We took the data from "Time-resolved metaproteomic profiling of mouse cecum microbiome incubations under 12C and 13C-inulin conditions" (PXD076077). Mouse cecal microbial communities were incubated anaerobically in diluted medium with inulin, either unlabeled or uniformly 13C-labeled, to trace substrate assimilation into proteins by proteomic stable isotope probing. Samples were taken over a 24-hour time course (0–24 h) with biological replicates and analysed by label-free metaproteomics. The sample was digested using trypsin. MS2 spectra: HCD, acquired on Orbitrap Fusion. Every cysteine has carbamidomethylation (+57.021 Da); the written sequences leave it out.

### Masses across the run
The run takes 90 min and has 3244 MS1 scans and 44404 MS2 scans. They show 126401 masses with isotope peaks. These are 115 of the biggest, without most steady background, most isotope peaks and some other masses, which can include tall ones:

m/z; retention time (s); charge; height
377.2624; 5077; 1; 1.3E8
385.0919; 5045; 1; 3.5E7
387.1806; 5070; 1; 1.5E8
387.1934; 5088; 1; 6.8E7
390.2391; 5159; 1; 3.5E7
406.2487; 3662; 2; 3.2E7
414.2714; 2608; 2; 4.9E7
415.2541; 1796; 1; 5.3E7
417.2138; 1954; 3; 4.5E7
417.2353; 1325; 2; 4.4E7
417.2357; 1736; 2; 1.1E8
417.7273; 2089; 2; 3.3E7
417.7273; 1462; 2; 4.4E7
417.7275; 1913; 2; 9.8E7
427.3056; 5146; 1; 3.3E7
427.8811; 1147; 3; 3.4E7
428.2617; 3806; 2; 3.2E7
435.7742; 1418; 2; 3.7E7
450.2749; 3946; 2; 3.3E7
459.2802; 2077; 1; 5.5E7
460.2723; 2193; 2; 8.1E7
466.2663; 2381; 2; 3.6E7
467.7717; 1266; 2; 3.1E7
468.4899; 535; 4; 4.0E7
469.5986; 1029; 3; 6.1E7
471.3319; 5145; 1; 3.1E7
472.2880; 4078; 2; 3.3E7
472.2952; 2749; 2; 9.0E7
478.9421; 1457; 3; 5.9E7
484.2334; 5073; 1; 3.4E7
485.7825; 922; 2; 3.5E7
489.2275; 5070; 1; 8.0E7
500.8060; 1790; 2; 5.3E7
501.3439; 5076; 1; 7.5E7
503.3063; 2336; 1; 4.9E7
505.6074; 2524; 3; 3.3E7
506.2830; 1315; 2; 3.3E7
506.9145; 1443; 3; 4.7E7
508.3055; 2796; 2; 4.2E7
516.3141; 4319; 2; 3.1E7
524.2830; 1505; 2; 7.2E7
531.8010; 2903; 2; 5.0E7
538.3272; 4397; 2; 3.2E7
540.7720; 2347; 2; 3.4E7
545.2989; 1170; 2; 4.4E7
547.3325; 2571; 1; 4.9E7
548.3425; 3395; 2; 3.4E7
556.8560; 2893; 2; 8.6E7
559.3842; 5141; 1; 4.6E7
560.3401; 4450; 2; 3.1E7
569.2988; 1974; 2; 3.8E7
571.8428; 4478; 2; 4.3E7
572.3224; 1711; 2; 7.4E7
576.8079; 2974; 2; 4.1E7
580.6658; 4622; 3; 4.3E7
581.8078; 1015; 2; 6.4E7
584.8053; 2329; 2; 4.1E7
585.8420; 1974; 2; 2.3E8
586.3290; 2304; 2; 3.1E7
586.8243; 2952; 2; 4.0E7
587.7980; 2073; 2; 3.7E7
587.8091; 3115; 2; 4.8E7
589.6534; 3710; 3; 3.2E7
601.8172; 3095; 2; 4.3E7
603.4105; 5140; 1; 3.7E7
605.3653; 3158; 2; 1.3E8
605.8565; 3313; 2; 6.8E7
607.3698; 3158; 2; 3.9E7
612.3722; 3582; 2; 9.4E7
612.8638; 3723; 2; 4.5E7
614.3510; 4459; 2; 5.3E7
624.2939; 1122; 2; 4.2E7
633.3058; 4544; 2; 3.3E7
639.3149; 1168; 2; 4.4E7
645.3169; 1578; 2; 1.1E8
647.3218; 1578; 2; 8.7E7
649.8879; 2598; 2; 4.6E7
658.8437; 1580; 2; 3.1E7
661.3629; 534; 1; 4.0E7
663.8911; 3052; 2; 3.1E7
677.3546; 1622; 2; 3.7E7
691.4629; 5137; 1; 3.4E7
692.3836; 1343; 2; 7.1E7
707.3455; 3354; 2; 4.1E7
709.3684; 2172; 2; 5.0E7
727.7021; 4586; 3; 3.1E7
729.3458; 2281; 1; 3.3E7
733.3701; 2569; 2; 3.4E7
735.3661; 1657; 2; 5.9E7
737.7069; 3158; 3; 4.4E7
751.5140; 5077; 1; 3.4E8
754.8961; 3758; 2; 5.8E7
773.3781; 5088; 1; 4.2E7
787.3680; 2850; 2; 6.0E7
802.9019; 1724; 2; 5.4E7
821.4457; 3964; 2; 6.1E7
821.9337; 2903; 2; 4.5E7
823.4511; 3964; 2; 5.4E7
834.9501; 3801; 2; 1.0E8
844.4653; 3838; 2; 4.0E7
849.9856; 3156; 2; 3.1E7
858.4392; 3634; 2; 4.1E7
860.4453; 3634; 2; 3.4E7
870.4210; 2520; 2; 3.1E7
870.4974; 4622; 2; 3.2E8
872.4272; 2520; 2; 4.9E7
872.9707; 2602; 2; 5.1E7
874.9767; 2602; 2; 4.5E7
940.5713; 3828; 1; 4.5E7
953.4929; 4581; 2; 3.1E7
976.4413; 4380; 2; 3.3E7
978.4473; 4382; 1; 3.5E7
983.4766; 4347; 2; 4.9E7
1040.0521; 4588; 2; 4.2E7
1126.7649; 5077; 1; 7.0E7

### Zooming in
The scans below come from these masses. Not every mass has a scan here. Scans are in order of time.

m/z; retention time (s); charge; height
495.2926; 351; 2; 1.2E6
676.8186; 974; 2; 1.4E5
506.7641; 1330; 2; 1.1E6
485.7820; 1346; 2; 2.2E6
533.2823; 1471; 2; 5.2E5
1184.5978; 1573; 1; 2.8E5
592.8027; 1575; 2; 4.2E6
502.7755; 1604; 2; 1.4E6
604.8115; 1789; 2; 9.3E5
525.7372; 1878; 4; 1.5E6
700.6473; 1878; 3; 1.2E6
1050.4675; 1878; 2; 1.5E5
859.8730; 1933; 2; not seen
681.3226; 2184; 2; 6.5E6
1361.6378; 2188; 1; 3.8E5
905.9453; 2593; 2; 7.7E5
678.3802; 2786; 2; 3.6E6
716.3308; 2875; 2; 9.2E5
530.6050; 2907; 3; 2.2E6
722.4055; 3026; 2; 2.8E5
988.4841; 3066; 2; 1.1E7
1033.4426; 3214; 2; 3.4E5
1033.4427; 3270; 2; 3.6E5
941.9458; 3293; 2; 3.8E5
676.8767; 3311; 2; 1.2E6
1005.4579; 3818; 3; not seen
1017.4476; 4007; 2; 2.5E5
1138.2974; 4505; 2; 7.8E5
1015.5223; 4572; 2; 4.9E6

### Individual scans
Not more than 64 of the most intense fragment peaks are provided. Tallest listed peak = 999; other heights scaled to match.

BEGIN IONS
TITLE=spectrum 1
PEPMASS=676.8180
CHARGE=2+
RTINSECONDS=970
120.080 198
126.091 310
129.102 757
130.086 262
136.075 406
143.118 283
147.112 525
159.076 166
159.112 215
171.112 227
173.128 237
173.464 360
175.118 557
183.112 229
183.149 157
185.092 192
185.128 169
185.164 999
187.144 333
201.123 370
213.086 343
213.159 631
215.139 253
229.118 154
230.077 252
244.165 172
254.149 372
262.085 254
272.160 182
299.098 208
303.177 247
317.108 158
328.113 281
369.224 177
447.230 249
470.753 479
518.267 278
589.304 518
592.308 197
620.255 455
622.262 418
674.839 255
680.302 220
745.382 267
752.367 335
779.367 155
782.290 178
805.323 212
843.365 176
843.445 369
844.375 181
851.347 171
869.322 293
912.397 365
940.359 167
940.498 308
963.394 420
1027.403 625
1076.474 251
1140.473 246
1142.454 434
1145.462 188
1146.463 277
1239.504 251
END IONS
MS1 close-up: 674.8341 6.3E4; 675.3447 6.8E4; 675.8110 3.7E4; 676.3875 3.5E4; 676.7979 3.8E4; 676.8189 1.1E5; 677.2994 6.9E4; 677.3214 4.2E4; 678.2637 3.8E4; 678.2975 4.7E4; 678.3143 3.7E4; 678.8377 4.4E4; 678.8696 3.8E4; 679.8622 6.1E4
Top candidate: VIISASGM(ox)CDAGR 99%
Peak identities: y1 (175.118) | a2 (185.164) | b2 (213.159) | int ISA-H2O (254.149) | int ISA (272.160) | y3 (303.177) | y7 (782.290) | y8-CH4SO (805.323) | y8 (869.322) | y9 (940.359) | y10-CH4SO (963.394) | y11-CH4SO (1076.474) | y11 (1140.473)
Probable second peptide in the scan: IPDDCYAATGNR, 2+, precursor 676.80. Ions: y4 (447.230) | y5 (518.267) | y6 (589.304) | y7 (752.367) | y8 (912.397) | y10 (1142.454) | y11 (1239.504)

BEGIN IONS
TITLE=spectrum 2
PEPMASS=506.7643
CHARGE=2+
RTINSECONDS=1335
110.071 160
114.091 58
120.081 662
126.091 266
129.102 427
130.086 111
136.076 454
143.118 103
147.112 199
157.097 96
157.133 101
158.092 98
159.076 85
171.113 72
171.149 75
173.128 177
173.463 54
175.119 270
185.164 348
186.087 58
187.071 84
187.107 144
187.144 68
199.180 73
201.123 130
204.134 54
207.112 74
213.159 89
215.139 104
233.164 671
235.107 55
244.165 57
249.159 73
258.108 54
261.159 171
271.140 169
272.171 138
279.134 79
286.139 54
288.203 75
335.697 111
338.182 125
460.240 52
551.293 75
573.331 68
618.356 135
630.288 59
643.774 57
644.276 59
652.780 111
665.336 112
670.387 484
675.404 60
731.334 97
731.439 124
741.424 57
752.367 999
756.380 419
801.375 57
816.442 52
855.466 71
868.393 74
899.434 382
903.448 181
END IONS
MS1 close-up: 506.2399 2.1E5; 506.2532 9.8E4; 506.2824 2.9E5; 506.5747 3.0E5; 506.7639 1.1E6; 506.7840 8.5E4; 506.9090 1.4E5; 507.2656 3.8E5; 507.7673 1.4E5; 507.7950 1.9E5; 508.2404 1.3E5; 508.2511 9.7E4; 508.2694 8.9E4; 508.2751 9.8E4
Top candidate: IFSNNYVR 99%
Peak identities: imm(F) (120.081) | imm(Y) (136.076) | y1-NH3 (158.092) | y1 (175.119) | a2 (233.164) | b2 (261.159) | y4 (551.293) | y5 (665.336) | y6 (752.367) | y7 (899.434)
Probable second peptide in the scan: GVNAPGVEIR, 2+, precursor 506.28. Ions: b2 (157.097) | b3 (271.140) | y2 (288.203) | y5 (573.331) | y6 (670.387) | y7 (741.424) | y8 (855.466)

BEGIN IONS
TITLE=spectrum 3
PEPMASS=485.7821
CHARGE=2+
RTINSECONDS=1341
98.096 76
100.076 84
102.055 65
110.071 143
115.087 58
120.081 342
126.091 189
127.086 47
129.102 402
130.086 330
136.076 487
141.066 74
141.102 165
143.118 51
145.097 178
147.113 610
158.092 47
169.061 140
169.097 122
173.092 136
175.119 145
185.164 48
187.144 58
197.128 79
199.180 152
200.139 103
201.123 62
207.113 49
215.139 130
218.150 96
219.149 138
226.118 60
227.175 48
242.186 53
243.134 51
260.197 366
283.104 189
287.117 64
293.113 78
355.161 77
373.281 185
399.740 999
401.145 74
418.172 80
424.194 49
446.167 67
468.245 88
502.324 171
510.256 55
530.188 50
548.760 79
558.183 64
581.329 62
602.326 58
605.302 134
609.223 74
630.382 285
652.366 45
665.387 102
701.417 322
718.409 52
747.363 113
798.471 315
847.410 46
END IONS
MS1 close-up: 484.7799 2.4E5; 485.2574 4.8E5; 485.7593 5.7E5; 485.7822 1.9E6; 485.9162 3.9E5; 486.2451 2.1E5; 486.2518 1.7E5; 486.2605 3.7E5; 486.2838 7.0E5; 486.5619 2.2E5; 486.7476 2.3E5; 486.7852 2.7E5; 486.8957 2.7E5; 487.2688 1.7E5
Top candidate: ATPAGELLAK 85%
Peak identities: imm(E) (102.055) | y1-H2O (129.102) | y1-NH3 (130.086) | a2 (145.097) | y1 (147.113) | b2 (173.092) | y2-H2O (200.139) | y2-NH3 (201.123) | y2 (218.150) | int PAG (226.118) | int PAGE (355.161) | y8^2 (399.740) | int PAGEL (468.245) | int PAGELL (581.329) | y6 (630.382) | y7 (701.417) | y8 (798.471)

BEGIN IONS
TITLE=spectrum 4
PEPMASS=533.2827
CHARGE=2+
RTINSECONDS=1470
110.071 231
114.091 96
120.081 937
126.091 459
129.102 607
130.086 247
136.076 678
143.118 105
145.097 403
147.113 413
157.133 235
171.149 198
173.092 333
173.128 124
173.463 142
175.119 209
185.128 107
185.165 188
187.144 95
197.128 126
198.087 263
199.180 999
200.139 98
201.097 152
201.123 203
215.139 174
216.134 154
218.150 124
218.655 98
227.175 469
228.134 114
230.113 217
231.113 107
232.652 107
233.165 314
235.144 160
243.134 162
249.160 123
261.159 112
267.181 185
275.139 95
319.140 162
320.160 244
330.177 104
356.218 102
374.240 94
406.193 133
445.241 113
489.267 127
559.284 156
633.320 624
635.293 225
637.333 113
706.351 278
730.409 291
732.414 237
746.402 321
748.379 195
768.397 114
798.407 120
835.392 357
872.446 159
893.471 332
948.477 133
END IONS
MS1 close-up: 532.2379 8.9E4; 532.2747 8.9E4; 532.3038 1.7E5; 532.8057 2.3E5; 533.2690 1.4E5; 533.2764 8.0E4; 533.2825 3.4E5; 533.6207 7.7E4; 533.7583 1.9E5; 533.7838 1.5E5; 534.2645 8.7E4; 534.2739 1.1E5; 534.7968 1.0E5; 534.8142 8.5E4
Top candidate: TAFIGAVGSDK 99%
Peak identities: imm(F) (120.081) | y1-H2O (129.102) | y1-NH3 (130.086) | a2 (145.097) | y1 (147.113) | b2 (173.092) | int GAV (228.134) | b3 (320.160) | y4 (406.193) | y7 (633.320) | y8 (746.402) | y9 (893.471)

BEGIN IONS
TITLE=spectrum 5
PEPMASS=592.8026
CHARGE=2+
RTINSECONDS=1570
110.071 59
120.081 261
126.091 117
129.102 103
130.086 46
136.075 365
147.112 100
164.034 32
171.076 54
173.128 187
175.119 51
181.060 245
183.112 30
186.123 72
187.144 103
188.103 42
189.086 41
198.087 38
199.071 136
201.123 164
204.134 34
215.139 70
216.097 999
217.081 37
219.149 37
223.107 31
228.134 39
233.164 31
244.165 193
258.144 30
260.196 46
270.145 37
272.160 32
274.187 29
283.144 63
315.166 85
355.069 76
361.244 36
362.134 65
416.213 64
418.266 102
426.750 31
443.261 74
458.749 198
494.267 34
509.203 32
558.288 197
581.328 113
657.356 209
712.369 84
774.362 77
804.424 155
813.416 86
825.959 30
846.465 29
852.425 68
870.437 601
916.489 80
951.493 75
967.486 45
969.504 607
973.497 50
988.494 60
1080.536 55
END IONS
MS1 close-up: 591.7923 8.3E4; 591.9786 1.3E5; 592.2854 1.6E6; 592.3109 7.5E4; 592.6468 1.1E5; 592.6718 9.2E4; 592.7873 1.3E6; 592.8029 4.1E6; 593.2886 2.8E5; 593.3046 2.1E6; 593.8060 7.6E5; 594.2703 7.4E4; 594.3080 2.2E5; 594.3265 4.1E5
Top candidate: SQVGTMYGTLK 99%
Peak identities: y1-H2O (129.102) | y1-NH3 (130.086) | imm(Y) (136.075) | y1 (147.112) | int TL-CO (187.144) | a2 (188.103) | b2-H2O (198.087) | b2-NH3 (199.071) | int TL (215.139) | b2 (216.097) | int QV (228.134) | int VGT (258.144) | y2 (260.196) | int GTL (272.160) | b3 (315.166) | y3 (361.244) | y4 (418.266) | y5 (581.328) | y6 (712.369) | y7 (813.416) | y8-H2O (852.425) | y8 (870.437) | y9-H2O (951.493) | y9 (969.504) | y10-NH3 (1080.536)

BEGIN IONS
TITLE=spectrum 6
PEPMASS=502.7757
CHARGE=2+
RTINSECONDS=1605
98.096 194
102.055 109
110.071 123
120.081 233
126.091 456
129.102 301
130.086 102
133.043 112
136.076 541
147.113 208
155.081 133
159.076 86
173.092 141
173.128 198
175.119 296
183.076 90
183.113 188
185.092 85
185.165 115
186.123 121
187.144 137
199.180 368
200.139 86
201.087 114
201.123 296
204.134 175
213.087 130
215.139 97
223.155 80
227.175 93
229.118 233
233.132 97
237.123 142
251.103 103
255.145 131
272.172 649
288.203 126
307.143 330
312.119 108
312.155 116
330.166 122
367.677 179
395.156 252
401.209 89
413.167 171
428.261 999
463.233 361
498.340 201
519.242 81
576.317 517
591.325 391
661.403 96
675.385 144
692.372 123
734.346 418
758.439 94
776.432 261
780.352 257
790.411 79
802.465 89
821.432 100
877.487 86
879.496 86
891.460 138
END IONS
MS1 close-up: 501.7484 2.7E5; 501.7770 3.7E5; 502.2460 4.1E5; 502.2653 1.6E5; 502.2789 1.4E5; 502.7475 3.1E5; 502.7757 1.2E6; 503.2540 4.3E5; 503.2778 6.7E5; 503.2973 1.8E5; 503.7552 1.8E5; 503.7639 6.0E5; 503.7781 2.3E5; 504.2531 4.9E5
Top candidate: LDTVIGVCK 99%
Peak identities: y1-H2O (129.102) | y1-NH3 (130.086) | imm(C(cam)) (133.043) | y1 (147.113) | a2 (201.123) | b2 (229.118) | y2 (307.143) | b3-H2O (312.155) | b3 (330.166) | y4 (463.233) | y5 (576.317) | y6 (675.385) | y7 (776.432) | y8 (891.460)

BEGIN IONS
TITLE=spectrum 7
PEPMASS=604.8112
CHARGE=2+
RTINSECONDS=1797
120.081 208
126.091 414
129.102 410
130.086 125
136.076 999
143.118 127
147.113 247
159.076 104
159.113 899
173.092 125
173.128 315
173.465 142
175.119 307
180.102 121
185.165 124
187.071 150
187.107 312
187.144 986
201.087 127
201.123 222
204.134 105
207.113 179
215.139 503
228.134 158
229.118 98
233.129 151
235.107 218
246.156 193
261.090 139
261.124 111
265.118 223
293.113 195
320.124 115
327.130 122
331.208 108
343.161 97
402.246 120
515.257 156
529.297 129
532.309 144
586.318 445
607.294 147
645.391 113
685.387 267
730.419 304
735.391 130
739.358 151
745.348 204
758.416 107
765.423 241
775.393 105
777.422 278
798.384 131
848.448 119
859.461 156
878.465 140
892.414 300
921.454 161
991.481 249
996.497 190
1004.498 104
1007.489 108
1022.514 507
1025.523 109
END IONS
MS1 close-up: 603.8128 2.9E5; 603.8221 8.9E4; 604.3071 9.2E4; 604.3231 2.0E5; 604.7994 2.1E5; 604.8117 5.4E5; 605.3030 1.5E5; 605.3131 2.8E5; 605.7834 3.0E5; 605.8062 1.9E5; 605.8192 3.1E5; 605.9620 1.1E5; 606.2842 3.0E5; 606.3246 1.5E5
Top candidate: SVSSYVGPLDGK 99%
Peak identities: y1-H2O (129.102) | y1-NH3 (130.086) | imm(Y) (136.076) | y1 (147.113) | a2 (159.113) | b2 (187.107) | y2 (204.134) | b4-H2O (343.161) | y5 (529.297) | y6 (586.318) | y7 (685.387) | y8 (848.448) | y10-H2O (1004.498) | y10 (1022.514)

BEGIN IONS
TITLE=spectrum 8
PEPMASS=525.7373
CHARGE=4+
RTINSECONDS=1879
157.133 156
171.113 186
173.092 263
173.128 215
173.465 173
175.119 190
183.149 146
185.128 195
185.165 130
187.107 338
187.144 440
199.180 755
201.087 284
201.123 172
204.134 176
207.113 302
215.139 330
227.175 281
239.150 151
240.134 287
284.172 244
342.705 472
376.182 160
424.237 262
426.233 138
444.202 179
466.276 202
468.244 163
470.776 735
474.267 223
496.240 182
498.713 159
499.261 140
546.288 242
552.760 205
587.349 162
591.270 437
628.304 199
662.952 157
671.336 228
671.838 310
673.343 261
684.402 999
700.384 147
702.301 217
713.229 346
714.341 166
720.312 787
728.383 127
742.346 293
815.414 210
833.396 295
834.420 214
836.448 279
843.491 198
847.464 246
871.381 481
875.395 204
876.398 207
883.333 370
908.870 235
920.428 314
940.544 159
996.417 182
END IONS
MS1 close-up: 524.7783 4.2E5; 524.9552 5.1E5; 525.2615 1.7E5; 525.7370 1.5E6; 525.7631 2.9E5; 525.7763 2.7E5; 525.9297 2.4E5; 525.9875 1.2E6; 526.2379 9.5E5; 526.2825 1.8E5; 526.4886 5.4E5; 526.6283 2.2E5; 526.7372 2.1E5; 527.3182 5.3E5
Top candidate: LGICGEHGGDPSSIEFCHK 99%
Peak identities: b2 (171.113) | y2 (284.172) | y3 (444.202) | b10^2 (498.713) | y9^2 (552.760) | y4 (591.270) | y18^3 (662.952) | y5-H2O (702.301) | y5 (720.312) | y6 (833.396) | y7 (920.428) | b10 (996.417)

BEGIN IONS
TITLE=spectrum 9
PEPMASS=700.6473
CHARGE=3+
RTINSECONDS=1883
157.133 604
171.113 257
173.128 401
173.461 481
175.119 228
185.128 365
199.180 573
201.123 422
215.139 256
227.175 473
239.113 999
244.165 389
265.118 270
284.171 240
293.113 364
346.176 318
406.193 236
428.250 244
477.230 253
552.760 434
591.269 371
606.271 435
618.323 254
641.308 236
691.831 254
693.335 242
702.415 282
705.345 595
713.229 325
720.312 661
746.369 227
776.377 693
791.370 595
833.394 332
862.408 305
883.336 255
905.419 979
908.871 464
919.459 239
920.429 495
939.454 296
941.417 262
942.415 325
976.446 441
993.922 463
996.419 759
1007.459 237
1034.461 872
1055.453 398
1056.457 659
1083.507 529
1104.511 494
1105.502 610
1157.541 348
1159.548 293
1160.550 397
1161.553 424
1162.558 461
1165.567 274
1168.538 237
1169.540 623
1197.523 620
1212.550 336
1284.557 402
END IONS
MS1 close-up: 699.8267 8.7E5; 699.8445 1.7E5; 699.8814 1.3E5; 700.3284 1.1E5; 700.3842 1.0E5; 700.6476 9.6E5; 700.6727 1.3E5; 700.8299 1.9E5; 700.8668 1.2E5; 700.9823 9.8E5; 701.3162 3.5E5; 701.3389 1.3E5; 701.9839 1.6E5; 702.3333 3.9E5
Same neutral mass as scan 8, in a different charge state and at about the same time. Recurring here: scan 8's b2, b10, y2, y4, y5, y6, y7 and y9^2.
Top candidate: LGICGEHGGDPSSIEFCHK 99%
Peak identities: b2 (171.113) | y2 (284.171) | y9^2 (552.760) | y4 (591.269) | y5 (720.312) | y6 (833.394) | y7 (920.429) | y18^2 (993.922) | b10 (996.419) | y8 (1007.459) | y9 (1104.511)

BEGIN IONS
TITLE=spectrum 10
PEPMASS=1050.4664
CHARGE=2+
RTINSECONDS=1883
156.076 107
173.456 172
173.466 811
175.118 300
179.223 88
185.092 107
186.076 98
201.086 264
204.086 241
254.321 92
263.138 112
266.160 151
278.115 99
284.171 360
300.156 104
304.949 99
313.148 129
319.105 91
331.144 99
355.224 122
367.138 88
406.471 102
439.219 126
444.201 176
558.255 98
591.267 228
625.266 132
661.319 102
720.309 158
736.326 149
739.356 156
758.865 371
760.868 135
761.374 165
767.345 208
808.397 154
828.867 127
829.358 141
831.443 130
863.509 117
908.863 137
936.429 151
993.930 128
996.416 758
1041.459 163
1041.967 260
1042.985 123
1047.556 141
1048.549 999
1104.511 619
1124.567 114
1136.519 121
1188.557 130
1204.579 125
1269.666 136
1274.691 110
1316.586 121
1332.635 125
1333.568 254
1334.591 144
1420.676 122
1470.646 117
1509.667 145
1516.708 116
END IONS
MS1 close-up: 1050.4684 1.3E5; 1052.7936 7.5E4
The same neutral mass as scan 9, in a different charge state and at about the same time. Shared peaks include that scan's b10, y2, y4, y5, y9 and y18^2.
Top candidate: LGICGEHGGDPSSIEFCHK 99%
Peak identities: y2-H2O (266.160) | y2 (284.171) | int GIC (331.144) | y3 (444.201) | y4 (591.267) | b13-H2O^2 (625.266) | int PSSIEF (661.319) | y5 (720.309) | a7 (739.356) | b7 (767.345) | b16^2 (828.867) | y16^2 (908.863) | y18^2 (993.930) | b10 (996.416) | p-H2O^2 (1041.459) | p-NH3^2 (1041.967) | y9 (1104.511) | y12 (1333.568) | y13 (1470.646) | b15 (1509.667)

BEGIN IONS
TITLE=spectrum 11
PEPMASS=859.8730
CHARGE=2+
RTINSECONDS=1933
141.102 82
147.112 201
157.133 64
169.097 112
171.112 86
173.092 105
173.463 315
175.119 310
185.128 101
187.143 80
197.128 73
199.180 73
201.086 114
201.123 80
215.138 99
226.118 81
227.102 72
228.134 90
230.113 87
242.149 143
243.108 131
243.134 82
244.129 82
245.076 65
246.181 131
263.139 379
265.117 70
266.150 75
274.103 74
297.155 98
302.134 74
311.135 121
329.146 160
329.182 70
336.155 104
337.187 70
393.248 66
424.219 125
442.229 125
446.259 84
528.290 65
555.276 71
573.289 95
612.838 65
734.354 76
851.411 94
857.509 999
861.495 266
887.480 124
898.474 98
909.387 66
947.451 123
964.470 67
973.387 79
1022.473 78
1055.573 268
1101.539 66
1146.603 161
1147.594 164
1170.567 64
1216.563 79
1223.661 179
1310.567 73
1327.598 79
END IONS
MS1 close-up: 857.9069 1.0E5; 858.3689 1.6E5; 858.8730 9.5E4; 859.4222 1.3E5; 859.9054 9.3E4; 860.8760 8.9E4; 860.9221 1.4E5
Top candidate: ANGVQCLACYM(ox)EAGR as its M+3 isotope 35%
Peak identities: y1 (175.119) | b3 (243.108) | y8-CH4SO (909.387) | y8 (973.387) | y9-CH4SO (1022.473) | y11-CH4SO (1310.567)

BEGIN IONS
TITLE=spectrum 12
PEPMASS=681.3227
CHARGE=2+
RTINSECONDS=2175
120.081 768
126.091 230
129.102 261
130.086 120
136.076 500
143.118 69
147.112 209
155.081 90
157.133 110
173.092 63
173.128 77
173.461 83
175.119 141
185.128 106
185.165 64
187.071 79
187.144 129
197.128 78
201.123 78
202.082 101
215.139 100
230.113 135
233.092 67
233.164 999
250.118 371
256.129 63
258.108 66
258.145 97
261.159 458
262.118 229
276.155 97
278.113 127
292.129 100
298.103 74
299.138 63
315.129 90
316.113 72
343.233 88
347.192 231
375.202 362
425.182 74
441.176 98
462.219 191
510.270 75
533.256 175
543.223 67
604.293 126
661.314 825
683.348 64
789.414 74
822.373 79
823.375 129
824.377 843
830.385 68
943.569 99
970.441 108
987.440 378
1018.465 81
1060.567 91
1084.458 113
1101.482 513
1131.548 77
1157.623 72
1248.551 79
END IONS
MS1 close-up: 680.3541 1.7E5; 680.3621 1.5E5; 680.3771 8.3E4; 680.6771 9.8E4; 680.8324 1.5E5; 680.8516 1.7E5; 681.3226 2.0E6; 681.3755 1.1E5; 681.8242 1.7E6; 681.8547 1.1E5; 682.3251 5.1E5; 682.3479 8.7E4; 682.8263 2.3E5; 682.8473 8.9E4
Top candidate: LFNYYGAADAEK 99%
Peak identities: imm(F) (120.081) | y1-H2O (129.102) | y1-NH3 (130.086) | imm(Y) (136.076) | y1 (147.112) | int AD (187.071) | a2 (233.164) | int NY-CO (250.118) | int AAD (258.108) | y2-H2O (258.145) | b2 (261.159) | int FN (262.118) | y2 (276.155) | int NY (278.113) | int YGA (292.129) | int DAE-H2O (298.103) | int GAAD (315.129) | int DAE (316.113) | y3 (347.192) | b3 (375.202) | int FNY (425.182) | int NYY (441.176) | y4 (462.219) | y5 (533.256) | y6 (604.293) | y7 (661.314) | y8 (824.377) | y9 (987.440) | y10-NH3 (1084.458) | y10 (1101.482) | y11 (1248.551)

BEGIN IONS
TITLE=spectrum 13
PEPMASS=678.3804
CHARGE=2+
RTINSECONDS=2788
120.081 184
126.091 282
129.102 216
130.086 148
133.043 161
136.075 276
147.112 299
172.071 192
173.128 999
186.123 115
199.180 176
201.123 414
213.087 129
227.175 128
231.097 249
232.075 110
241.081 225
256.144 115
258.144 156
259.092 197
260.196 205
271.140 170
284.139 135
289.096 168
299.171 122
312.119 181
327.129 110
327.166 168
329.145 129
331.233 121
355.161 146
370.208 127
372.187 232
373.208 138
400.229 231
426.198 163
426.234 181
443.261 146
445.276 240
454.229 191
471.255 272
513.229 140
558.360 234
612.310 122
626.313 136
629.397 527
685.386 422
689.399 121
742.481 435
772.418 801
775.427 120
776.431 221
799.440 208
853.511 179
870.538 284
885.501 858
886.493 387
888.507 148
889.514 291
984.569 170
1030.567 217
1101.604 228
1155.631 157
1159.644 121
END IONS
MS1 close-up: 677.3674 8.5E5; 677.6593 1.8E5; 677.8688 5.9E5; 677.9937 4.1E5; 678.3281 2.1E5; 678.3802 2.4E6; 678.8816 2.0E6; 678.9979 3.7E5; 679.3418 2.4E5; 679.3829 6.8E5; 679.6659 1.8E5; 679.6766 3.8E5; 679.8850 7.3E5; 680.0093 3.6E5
Top candidate: SLGNVISPNDVIK 99%
Peak identities: y1-H2O (129.102) | y1-NH3 (130.086) | y1 (147.112) | a2 (173.128) | b2 (201.123) | b3 (258.144) | y2 (260.196) | int GNV (271.140) | int PND (327.129) | int NDV (329.145) | b4-NH3 (355.161) | b4 (372.187) | int PNDV (426.198) | a5 (443.261) | b5-NH3 (454.229) | b5 (471.255) | y6 (685.386) | y7 (772.418) | y8 (885.501) | y9 (984.569) | y11 (1155.631)

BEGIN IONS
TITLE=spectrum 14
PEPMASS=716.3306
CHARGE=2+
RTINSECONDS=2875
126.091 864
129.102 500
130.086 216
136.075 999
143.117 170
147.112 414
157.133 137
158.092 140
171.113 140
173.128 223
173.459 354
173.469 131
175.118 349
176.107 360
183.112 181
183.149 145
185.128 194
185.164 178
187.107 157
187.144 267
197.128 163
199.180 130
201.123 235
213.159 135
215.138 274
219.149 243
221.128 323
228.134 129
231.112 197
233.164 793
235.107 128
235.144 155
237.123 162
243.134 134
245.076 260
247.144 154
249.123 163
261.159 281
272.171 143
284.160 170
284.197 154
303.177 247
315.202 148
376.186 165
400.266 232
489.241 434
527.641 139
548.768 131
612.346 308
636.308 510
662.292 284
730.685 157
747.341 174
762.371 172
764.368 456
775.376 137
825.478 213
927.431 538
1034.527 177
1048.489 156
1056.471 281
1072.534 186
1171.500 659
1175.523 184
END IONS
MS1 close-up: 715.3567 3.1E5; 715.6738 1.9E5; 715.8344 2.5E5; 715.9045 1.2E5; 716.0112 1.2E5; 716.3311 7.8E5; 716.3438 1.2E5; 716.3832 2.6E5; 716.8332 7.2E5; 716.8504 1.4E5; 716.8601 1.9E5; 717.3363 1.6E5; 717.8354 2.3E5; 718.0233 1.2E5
Top candidate: LFDEYQFGEAGR 99%
Peak identities: imm(Y) (136.075) | y1-NH3 (158.092) | y1 (175.118) | a2 (233.164) | b2 (261.159) | y3 (303.177) | b3 (376.186) | y5 (489.241) | y6 (636.308) | y7-NH3 (747.341) | y7 (764.368) | y8 (927.431) | y9 (1056.471) | y10 (1171.500)

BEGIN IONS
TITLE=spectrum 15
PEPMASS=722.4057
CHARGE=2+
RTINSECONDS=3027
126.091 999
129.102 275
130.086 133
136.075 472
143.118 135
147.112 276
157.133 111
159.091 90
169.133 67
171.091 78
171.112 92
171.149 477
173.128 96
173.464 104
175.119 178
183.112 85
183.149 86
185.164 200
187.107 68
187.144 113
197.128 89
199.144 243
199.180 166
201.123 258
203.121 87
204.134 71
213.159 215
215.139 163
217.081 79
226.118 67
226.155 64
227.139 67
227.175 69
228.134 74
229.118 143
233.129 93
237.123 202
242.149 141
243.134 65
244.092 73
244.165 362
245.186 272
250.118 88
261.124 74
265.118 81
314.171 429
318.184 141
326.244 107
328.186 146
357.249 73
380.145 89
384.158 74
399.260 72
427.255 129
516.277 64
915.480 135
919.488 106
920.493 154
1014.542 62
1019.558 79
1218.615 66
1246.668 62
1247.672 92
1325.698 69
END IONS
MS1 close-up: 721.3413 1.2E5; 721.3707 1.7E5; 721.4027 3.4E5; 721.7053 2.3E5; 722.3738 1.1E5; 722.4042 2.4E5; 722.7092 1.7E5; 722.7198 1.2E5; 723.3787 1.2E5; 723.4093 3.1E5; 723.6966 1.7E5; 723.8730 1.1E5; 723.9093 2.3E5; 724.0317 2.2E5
Top candidate: VVDLVSEQVDLPK as its M+3 isotope 99%
Peak identities: y1-H2O (129.102) | y1-NH3 (130.086) | y1 (147.112) | a2 (171.149) | b2 (199.144) | y2-H2O (226.155) | y2-NH3 (227.139) | y2 (244.165) | b3 (314.171) | int VDL (328.186) | y3 (357.249) | a4 (399.260) | b4 (427.255) | y8 (915.480) | y9 (1014.542)

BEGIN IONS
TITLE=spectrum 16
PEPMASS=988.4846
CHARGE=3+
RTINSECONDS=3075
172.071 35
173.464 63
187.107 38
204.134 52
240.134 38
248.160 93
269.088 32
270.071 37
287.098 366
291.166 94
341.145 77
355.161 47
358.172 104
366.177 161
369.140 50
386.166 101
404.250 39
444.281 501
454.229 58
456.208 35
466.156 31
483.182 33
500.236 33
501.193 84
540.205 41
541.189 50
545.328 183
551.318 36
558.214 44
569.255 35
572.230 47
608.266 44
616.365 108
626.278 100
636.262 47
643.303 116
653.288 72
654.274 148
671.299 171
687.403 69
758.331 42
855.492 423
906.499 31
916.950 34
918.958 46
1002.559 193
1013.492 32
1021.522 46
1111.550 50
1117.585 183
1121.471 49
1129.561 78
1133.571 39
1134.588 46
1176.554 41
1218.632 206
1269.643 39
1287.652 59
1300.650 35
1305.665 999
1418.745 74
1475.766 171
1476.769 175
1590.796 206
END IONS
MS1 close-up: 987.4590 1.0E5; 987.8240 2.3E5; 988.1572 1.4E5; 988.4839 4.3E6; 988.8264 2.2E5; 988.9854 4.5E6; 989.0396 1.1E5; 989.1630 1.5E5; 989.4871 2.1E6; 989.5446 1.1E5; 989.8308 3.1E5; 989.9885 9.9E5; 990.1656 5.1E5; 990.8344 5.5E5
Top candidate: VEHPTHDVTIPDDKEN(deam)LDQLNFLSGK as its M+1 isotope 60%; else VEHPTHDVTIPDDKENLDQLNFLSGK as its M+2 isotope 25%
Deamidation and a 13C precursor both add about 1 Da.
Peak identities under the best match: y2-NH3 (187.107) | y2 (204.134) | y3 (291.166) | b3 (366.177) | y4 (404.250) | y5 (551.318) | y8 (906.499) | y9 (1021.522) | b10-H2O (1111.550) | y10-NH3 (1117.585) | b10 (1129.561)

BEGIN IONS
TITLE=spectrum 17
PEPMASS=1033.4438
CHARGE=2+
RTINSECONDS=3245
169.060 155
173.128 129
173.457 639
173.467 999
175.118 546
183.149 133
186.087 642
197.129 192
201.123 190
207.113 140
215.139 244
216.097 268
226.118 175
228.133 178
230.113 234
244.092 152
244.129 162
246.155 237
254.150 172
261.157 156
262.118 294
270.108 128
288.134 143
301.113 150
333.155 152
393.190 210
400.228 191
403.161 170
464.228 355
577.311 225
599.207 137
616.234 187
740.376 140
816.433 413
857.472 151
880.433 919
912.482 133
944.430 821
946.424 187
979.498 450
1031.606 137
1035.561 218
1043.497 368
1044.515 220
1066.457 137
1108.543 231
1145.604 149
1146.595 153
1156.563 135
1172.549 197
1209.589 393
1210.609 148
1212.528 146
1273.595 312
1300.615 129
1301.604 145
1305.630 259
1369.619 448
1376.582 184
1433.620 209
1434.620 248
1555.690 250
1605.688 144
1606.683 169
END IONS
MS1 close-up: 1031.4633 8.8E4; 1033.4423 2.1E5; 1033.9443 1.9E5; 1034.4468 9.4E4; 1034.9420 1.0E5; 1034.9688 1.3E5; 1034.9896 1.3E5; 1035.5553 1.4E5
Top candidate: ANFNGECTEVGM(ox)YLAM(ox)AR 99%
Peak identities: b2-NH3 (169.060) | y1 (175.118) | b2 (186.087) | y2 (246.155) | int NGE (301.113) | b3 (333.155) | y3 (393.190) | y4-CH4SO (400.228) | y4 (464.228) | y5 (577.311) | b6-NH3 (616.234) | y6 (740.376) | y8-CH4SO (880.433) | y8 (944.430) | y9-CH4SO (979.498) | y9 (1043.497) | y10-CH4SO (1108.543) | y10 (1172.549) | y11-CH4SO (1209.589) | y11 (1273.595) | y12-CH4SO (1369.619) | y12 (1433.620) | y12 isotope (1434.620) | y14-CH4SO (1555.690)

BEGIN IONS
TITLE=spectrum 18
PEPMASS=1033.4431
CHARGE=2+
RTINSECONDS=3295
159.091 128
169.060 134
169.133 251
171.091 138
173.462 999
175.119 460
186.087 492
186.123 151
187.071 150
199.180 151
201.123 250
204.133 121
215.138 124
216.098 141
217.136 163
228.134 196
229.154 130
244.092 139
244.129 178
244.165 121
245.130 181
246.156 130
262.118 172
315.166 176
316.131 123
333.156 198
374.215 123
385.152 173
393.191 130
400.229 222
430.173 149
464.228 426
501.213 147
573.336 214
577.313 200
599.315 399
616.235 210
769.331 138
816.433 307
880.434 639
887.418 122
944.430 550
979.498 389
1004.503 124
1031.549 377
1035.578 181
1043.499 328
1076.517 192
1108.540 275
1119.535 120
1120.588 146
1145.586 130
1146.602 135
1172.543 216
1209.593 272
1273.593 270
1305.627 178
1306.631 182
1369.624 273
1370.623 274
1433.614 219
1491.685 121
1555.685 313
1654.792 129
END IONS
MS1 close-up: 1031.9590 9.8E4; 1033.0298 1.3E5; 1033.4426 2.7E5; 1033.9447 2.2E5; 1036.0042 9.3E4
Same precursor as scan 17. Recurring here: that scan's y3, y4, y5, y8, y9, y10, y11 and y12.
Top candidate: ANFNGECTEVGM(ox)YLAM(ox)AR 99%
Peak identities: b2-NH3 (169.060) | y1 (175.119) | b2 (186.087) | y2 (246.156) | b3-NH3 (316.131) | b3 (333.156) | y3 (393.191) | y4-CH4SO (400.229) | b4-NH3 (430.173) | y4 (464.228) | y5 (577.313) | b6-NH3 (616.235) | y8-CH4SO (880.434) | y7 (887.418) | y8 (944.430) | y9-CH4SO (979.498) | y9 (1043.499) | y10-CH4SO (1108.540) | y10 (1172.543) | y11-CH4SO (1209.593) | y11 (1273.593) | y12-CH4SO (1369.624) | y12-CH4SO isotope (1370.623) | y12 (1433.614) | y14-CH4SO (1555.685)

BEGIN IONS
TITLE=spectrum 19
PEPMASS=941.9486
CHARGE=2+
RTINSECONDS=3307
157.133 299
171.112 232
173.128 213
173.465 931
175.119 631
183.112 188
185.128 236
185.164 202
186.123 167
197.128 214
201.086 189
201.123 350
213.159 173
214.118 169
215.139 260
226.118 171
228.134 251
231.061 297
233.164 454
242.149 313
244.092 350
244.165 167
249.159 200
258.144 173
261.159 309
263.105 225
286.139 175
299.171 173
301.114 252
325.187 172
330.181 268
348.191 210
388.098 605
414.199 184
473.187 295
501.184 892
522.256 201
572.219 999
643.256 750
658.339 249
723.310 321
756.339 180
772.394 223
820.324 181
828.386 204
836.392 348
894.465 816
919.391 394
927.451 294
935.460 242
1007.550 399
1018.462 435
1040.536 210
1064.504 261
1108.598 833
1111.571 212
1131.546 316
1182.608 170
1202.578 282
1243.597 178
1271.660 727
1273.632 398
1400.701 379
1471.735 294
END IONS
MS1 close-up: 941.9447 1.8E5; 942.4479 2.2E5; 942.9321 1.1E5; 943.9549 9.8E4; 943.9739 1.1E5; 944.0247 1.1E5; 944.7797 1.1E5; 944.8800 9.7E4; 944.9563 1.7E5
Top candidate: LFSLDNEEVIASGM(ox)ADR 90%
Peak identities: y1 (175.119) | a2 (233.164) | b2 (261.159) | b3-H2O (330.181) | b3 (348.191) | y7 (723.310) | y8-CH4SO (772.394) | y8 (836.392) | y9 (935.460) | y10 (1064.504) | y12-CH4SO (1243.597)

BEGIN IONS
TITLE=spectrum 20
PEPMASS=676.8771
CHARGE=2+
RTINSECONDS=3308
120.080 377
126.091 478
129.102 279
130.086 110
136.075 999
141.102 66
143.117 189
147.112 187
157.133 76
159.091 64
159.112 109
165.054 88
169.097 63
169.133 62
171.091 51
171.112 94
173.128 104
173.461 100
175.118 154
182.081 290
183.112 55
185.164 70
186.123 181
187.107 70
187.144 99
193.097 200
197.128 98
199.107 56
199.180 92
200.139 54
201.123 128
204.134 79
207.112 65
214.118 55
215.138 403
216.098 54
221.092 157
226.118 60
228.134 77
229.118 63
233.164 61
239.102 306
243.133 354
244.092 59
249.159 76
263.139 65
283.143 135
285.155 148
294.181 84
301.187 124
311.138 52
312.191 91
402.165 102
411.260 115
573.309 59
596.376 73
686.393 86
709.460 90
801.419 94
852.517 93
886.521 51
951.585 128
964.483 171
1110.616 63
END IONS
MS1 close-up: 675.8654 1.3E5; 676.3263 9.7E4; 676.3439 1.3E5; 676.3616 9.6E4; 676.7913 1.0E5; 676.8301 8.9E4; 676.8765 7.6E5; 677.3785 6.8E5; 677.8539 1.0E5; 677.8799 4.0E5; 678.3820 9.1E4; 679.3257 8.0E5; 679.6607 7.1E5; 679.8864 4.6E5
Top candidate: LEIGKPTLVYGY 80%
Peak identities: imm(Y) (136.075) | y1 (182.081) | a2 (215.138) | y2-H2O (221.092) | y2 (239.102) | b2 (243.133) | int PTL-H2O (294.181) | int PTL (312.191) | y3 (402.165) | int PTLV (411.260) | b8 (852.517) | b9 (951.585) | y10 (1110.616)

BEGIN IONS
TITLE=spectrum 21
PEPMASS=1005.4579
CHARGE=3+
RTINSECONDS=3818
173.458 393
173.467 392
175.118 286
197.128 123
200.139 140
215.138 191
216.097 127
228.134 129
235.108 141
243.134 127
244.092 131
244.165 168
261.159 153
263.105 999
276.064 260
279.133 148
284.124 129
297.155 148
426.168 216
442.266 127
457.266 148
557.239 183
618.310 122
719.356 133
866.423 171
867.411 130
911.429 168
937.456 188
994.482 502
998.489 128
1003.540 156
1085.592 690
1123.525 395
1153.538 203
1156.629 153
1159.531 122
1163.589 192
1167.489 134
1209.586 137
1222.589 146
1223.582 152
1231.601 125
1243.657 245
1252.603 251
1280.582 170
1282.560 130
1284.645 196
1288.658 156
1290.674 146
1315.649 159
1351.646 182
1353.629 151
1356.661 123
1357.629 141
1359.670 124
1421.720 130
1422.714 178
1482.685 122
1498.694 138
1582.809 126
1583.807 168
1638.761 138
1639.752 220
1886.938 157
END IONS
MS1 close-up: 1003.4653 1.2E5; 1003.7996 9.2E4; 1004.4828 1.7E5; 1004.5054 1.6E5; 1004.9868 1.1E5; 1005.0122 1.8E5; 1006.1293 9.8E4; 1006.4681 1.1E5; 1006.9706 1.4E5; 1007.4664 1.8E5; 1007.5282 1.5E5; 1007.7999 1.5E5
Top candidate: TAEGSNLHTGAENAYFEVEGAFTGETSPK 90%
Peak identities: y2 (244.165) | b3-H2O (284.124) | y6 (618.310) | y7 (719.356) | y8 (866.423) | b9 (911.429) | y9 (937.456) | y10 (994.482) | y11 (1123.525) | y12 (1222.589) | b13 (1282.560) | y13 (1351.646) | y14 (1498.694)

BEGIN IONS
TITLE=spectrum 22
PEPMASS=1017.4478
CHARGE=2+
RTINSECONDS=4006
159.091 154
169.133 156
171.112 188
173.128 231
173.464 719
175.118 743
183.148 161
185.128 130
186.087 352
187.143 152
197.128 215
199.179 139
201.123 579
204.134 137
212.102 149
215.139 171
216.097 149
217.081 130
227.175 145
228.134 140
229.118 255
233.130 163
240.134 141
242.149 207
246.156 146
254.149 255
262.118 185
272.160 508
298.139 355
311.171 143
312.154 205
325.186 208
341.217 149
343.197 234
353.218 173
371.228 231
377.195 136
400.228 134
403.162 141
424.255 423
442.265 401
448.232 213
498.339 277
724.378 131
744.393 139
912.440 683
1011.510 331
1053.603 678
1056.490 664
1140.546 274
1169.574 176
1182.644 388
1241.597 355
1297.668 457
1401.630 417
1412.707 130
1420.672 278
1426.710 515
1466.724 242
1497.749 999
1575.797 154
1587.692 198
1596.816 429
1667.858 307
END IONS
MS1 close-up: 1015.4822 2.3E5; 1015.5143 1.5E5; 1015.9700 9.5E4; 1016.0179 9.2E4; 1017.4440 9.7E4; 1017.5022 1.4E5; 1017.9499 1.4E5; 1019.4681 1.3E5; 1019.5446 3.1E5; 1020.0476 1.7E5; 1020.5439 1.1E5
Against scan 18, this peptide measures about 31.99 Da lighter. Recurring here: that scan's b2, y1 and y2. Moved by the same mass: scan 18's y8 to 912.440, y9 to 1011.510, y10 to 1140.546, y11 to 1241.597, y12 to 1401.630.
Top candidate: ANFNGECTEVGMYLAMAR 99%
Peak identities: y1 (175.118) | b2 (186.087) | y2 (246.156) | y3 (377.195) | y4 (448.232) | y6 (724.378) | y8 (912.440) | y9 (1011.510) | y10 (1140.546) | y11 (1241.597) | y12 (1401.630) | y14 (1587.692)

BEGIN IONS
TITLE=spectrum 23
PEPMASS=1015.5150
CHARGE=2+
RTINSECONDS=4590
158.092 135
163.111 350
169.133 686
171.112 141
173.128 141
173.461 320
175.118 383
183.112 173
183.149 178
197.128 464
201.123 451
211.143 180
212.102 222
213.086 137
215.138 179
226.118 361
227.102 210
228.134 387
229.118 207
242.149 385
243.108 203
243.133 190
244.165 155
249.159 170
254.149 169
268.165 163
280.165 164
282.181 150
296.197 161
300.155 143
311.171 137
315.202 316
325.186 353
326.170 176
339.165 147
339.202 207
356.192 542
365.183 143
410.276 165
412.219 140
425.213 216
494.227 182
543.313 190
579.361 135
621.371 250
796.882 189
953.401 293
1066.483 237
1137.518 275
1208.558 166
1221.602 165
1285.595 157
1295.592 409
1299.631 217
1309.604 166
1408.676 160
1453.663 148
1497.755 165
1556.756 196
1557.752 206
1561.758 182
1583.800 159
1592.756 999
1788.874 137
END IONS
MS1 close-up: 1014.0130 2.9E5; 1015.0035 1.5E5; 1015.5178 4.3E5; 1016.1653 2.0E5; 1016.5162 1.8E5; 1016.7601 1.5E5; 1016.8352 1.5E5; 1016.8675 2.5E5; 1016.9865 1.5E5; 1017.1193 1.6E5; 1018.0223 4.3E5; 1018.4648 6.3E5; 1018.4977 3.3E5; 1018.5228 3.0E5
Top candidate: AGIPVPSLSAAISYYDSYR 99%
Peak identities: y1-NH3 (158.092) | y1 (175.118) | b3 (242.149) | int GIP (268.165) | b4 (339.202) | y3 (425.213) | y14^2 (796.882) | y7 (953.401) | y8 (1066.483) | y9 (1137.518) | y10 (1208.558) | y11 (1295.592) | y12 (1408.676) | y14 (1592.756) | y16 (1788.874)

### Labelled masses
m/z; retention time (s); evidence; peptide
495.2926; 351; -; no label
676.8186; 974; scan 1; VIISASGM(ox)CDAGR
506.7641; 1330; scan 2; IFSNNYVR
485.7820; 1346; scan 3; ATPAGELLAK
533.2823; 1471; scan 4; TAFIGAVGSDK
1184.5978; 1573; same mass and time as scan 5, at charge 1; SQVGTMYGTLK
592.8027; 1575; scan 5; SQVGTMYGTLK
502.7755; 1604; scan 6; LDTVIGVCK
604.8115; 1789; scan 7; SVSSYVGPLDGK
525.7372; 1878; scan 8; LGICGEHGGDPSSIEFCHK
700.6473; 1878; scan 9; LGICGEHGGDPSSIEFCHK
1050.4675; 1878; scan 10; LGICGEHGGDPSSIEFCHK
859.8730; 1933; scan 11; ANGVQCLACYM(ox)EAGR as its M+3 isotope (only a guess)
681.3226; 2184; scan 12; LFNYYGAADAEK
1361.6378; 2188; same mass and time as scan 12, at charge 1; LFNYYGAADAEK
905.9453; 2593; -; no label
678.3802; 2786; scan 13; SLGNVISPNDVIK
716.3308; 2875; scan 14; LFDEYQFGEAGR
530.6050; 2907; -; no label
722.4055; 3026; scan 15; VVDLVSEQVDLPK as its M+3 isotope
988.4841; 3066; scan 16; VEHPTHDVTIPDDKEN(deam)LDQLNFLSGK as its M+1 isotope (uncertain)
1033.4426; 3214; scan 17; ANFNGECTEVGM(ox)YLAM(ox)AR
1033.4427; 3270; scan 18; ANFNGECTEVGM(ox)YLAM(ox)AR
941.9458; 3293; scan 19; LFSLDNEEVIASGM(ox)ADR
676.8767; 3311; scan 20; LEIGKPTLVYGY (uncertain)
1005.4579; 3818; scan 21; TAEGSNLHTGAENAYFEVEGAFTGETSPK
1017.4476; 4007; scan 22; ANFNGECTEVGMYLAMAR
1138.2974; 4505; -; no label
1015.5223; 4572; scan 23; AGIPVPSLSAAISYYDSYR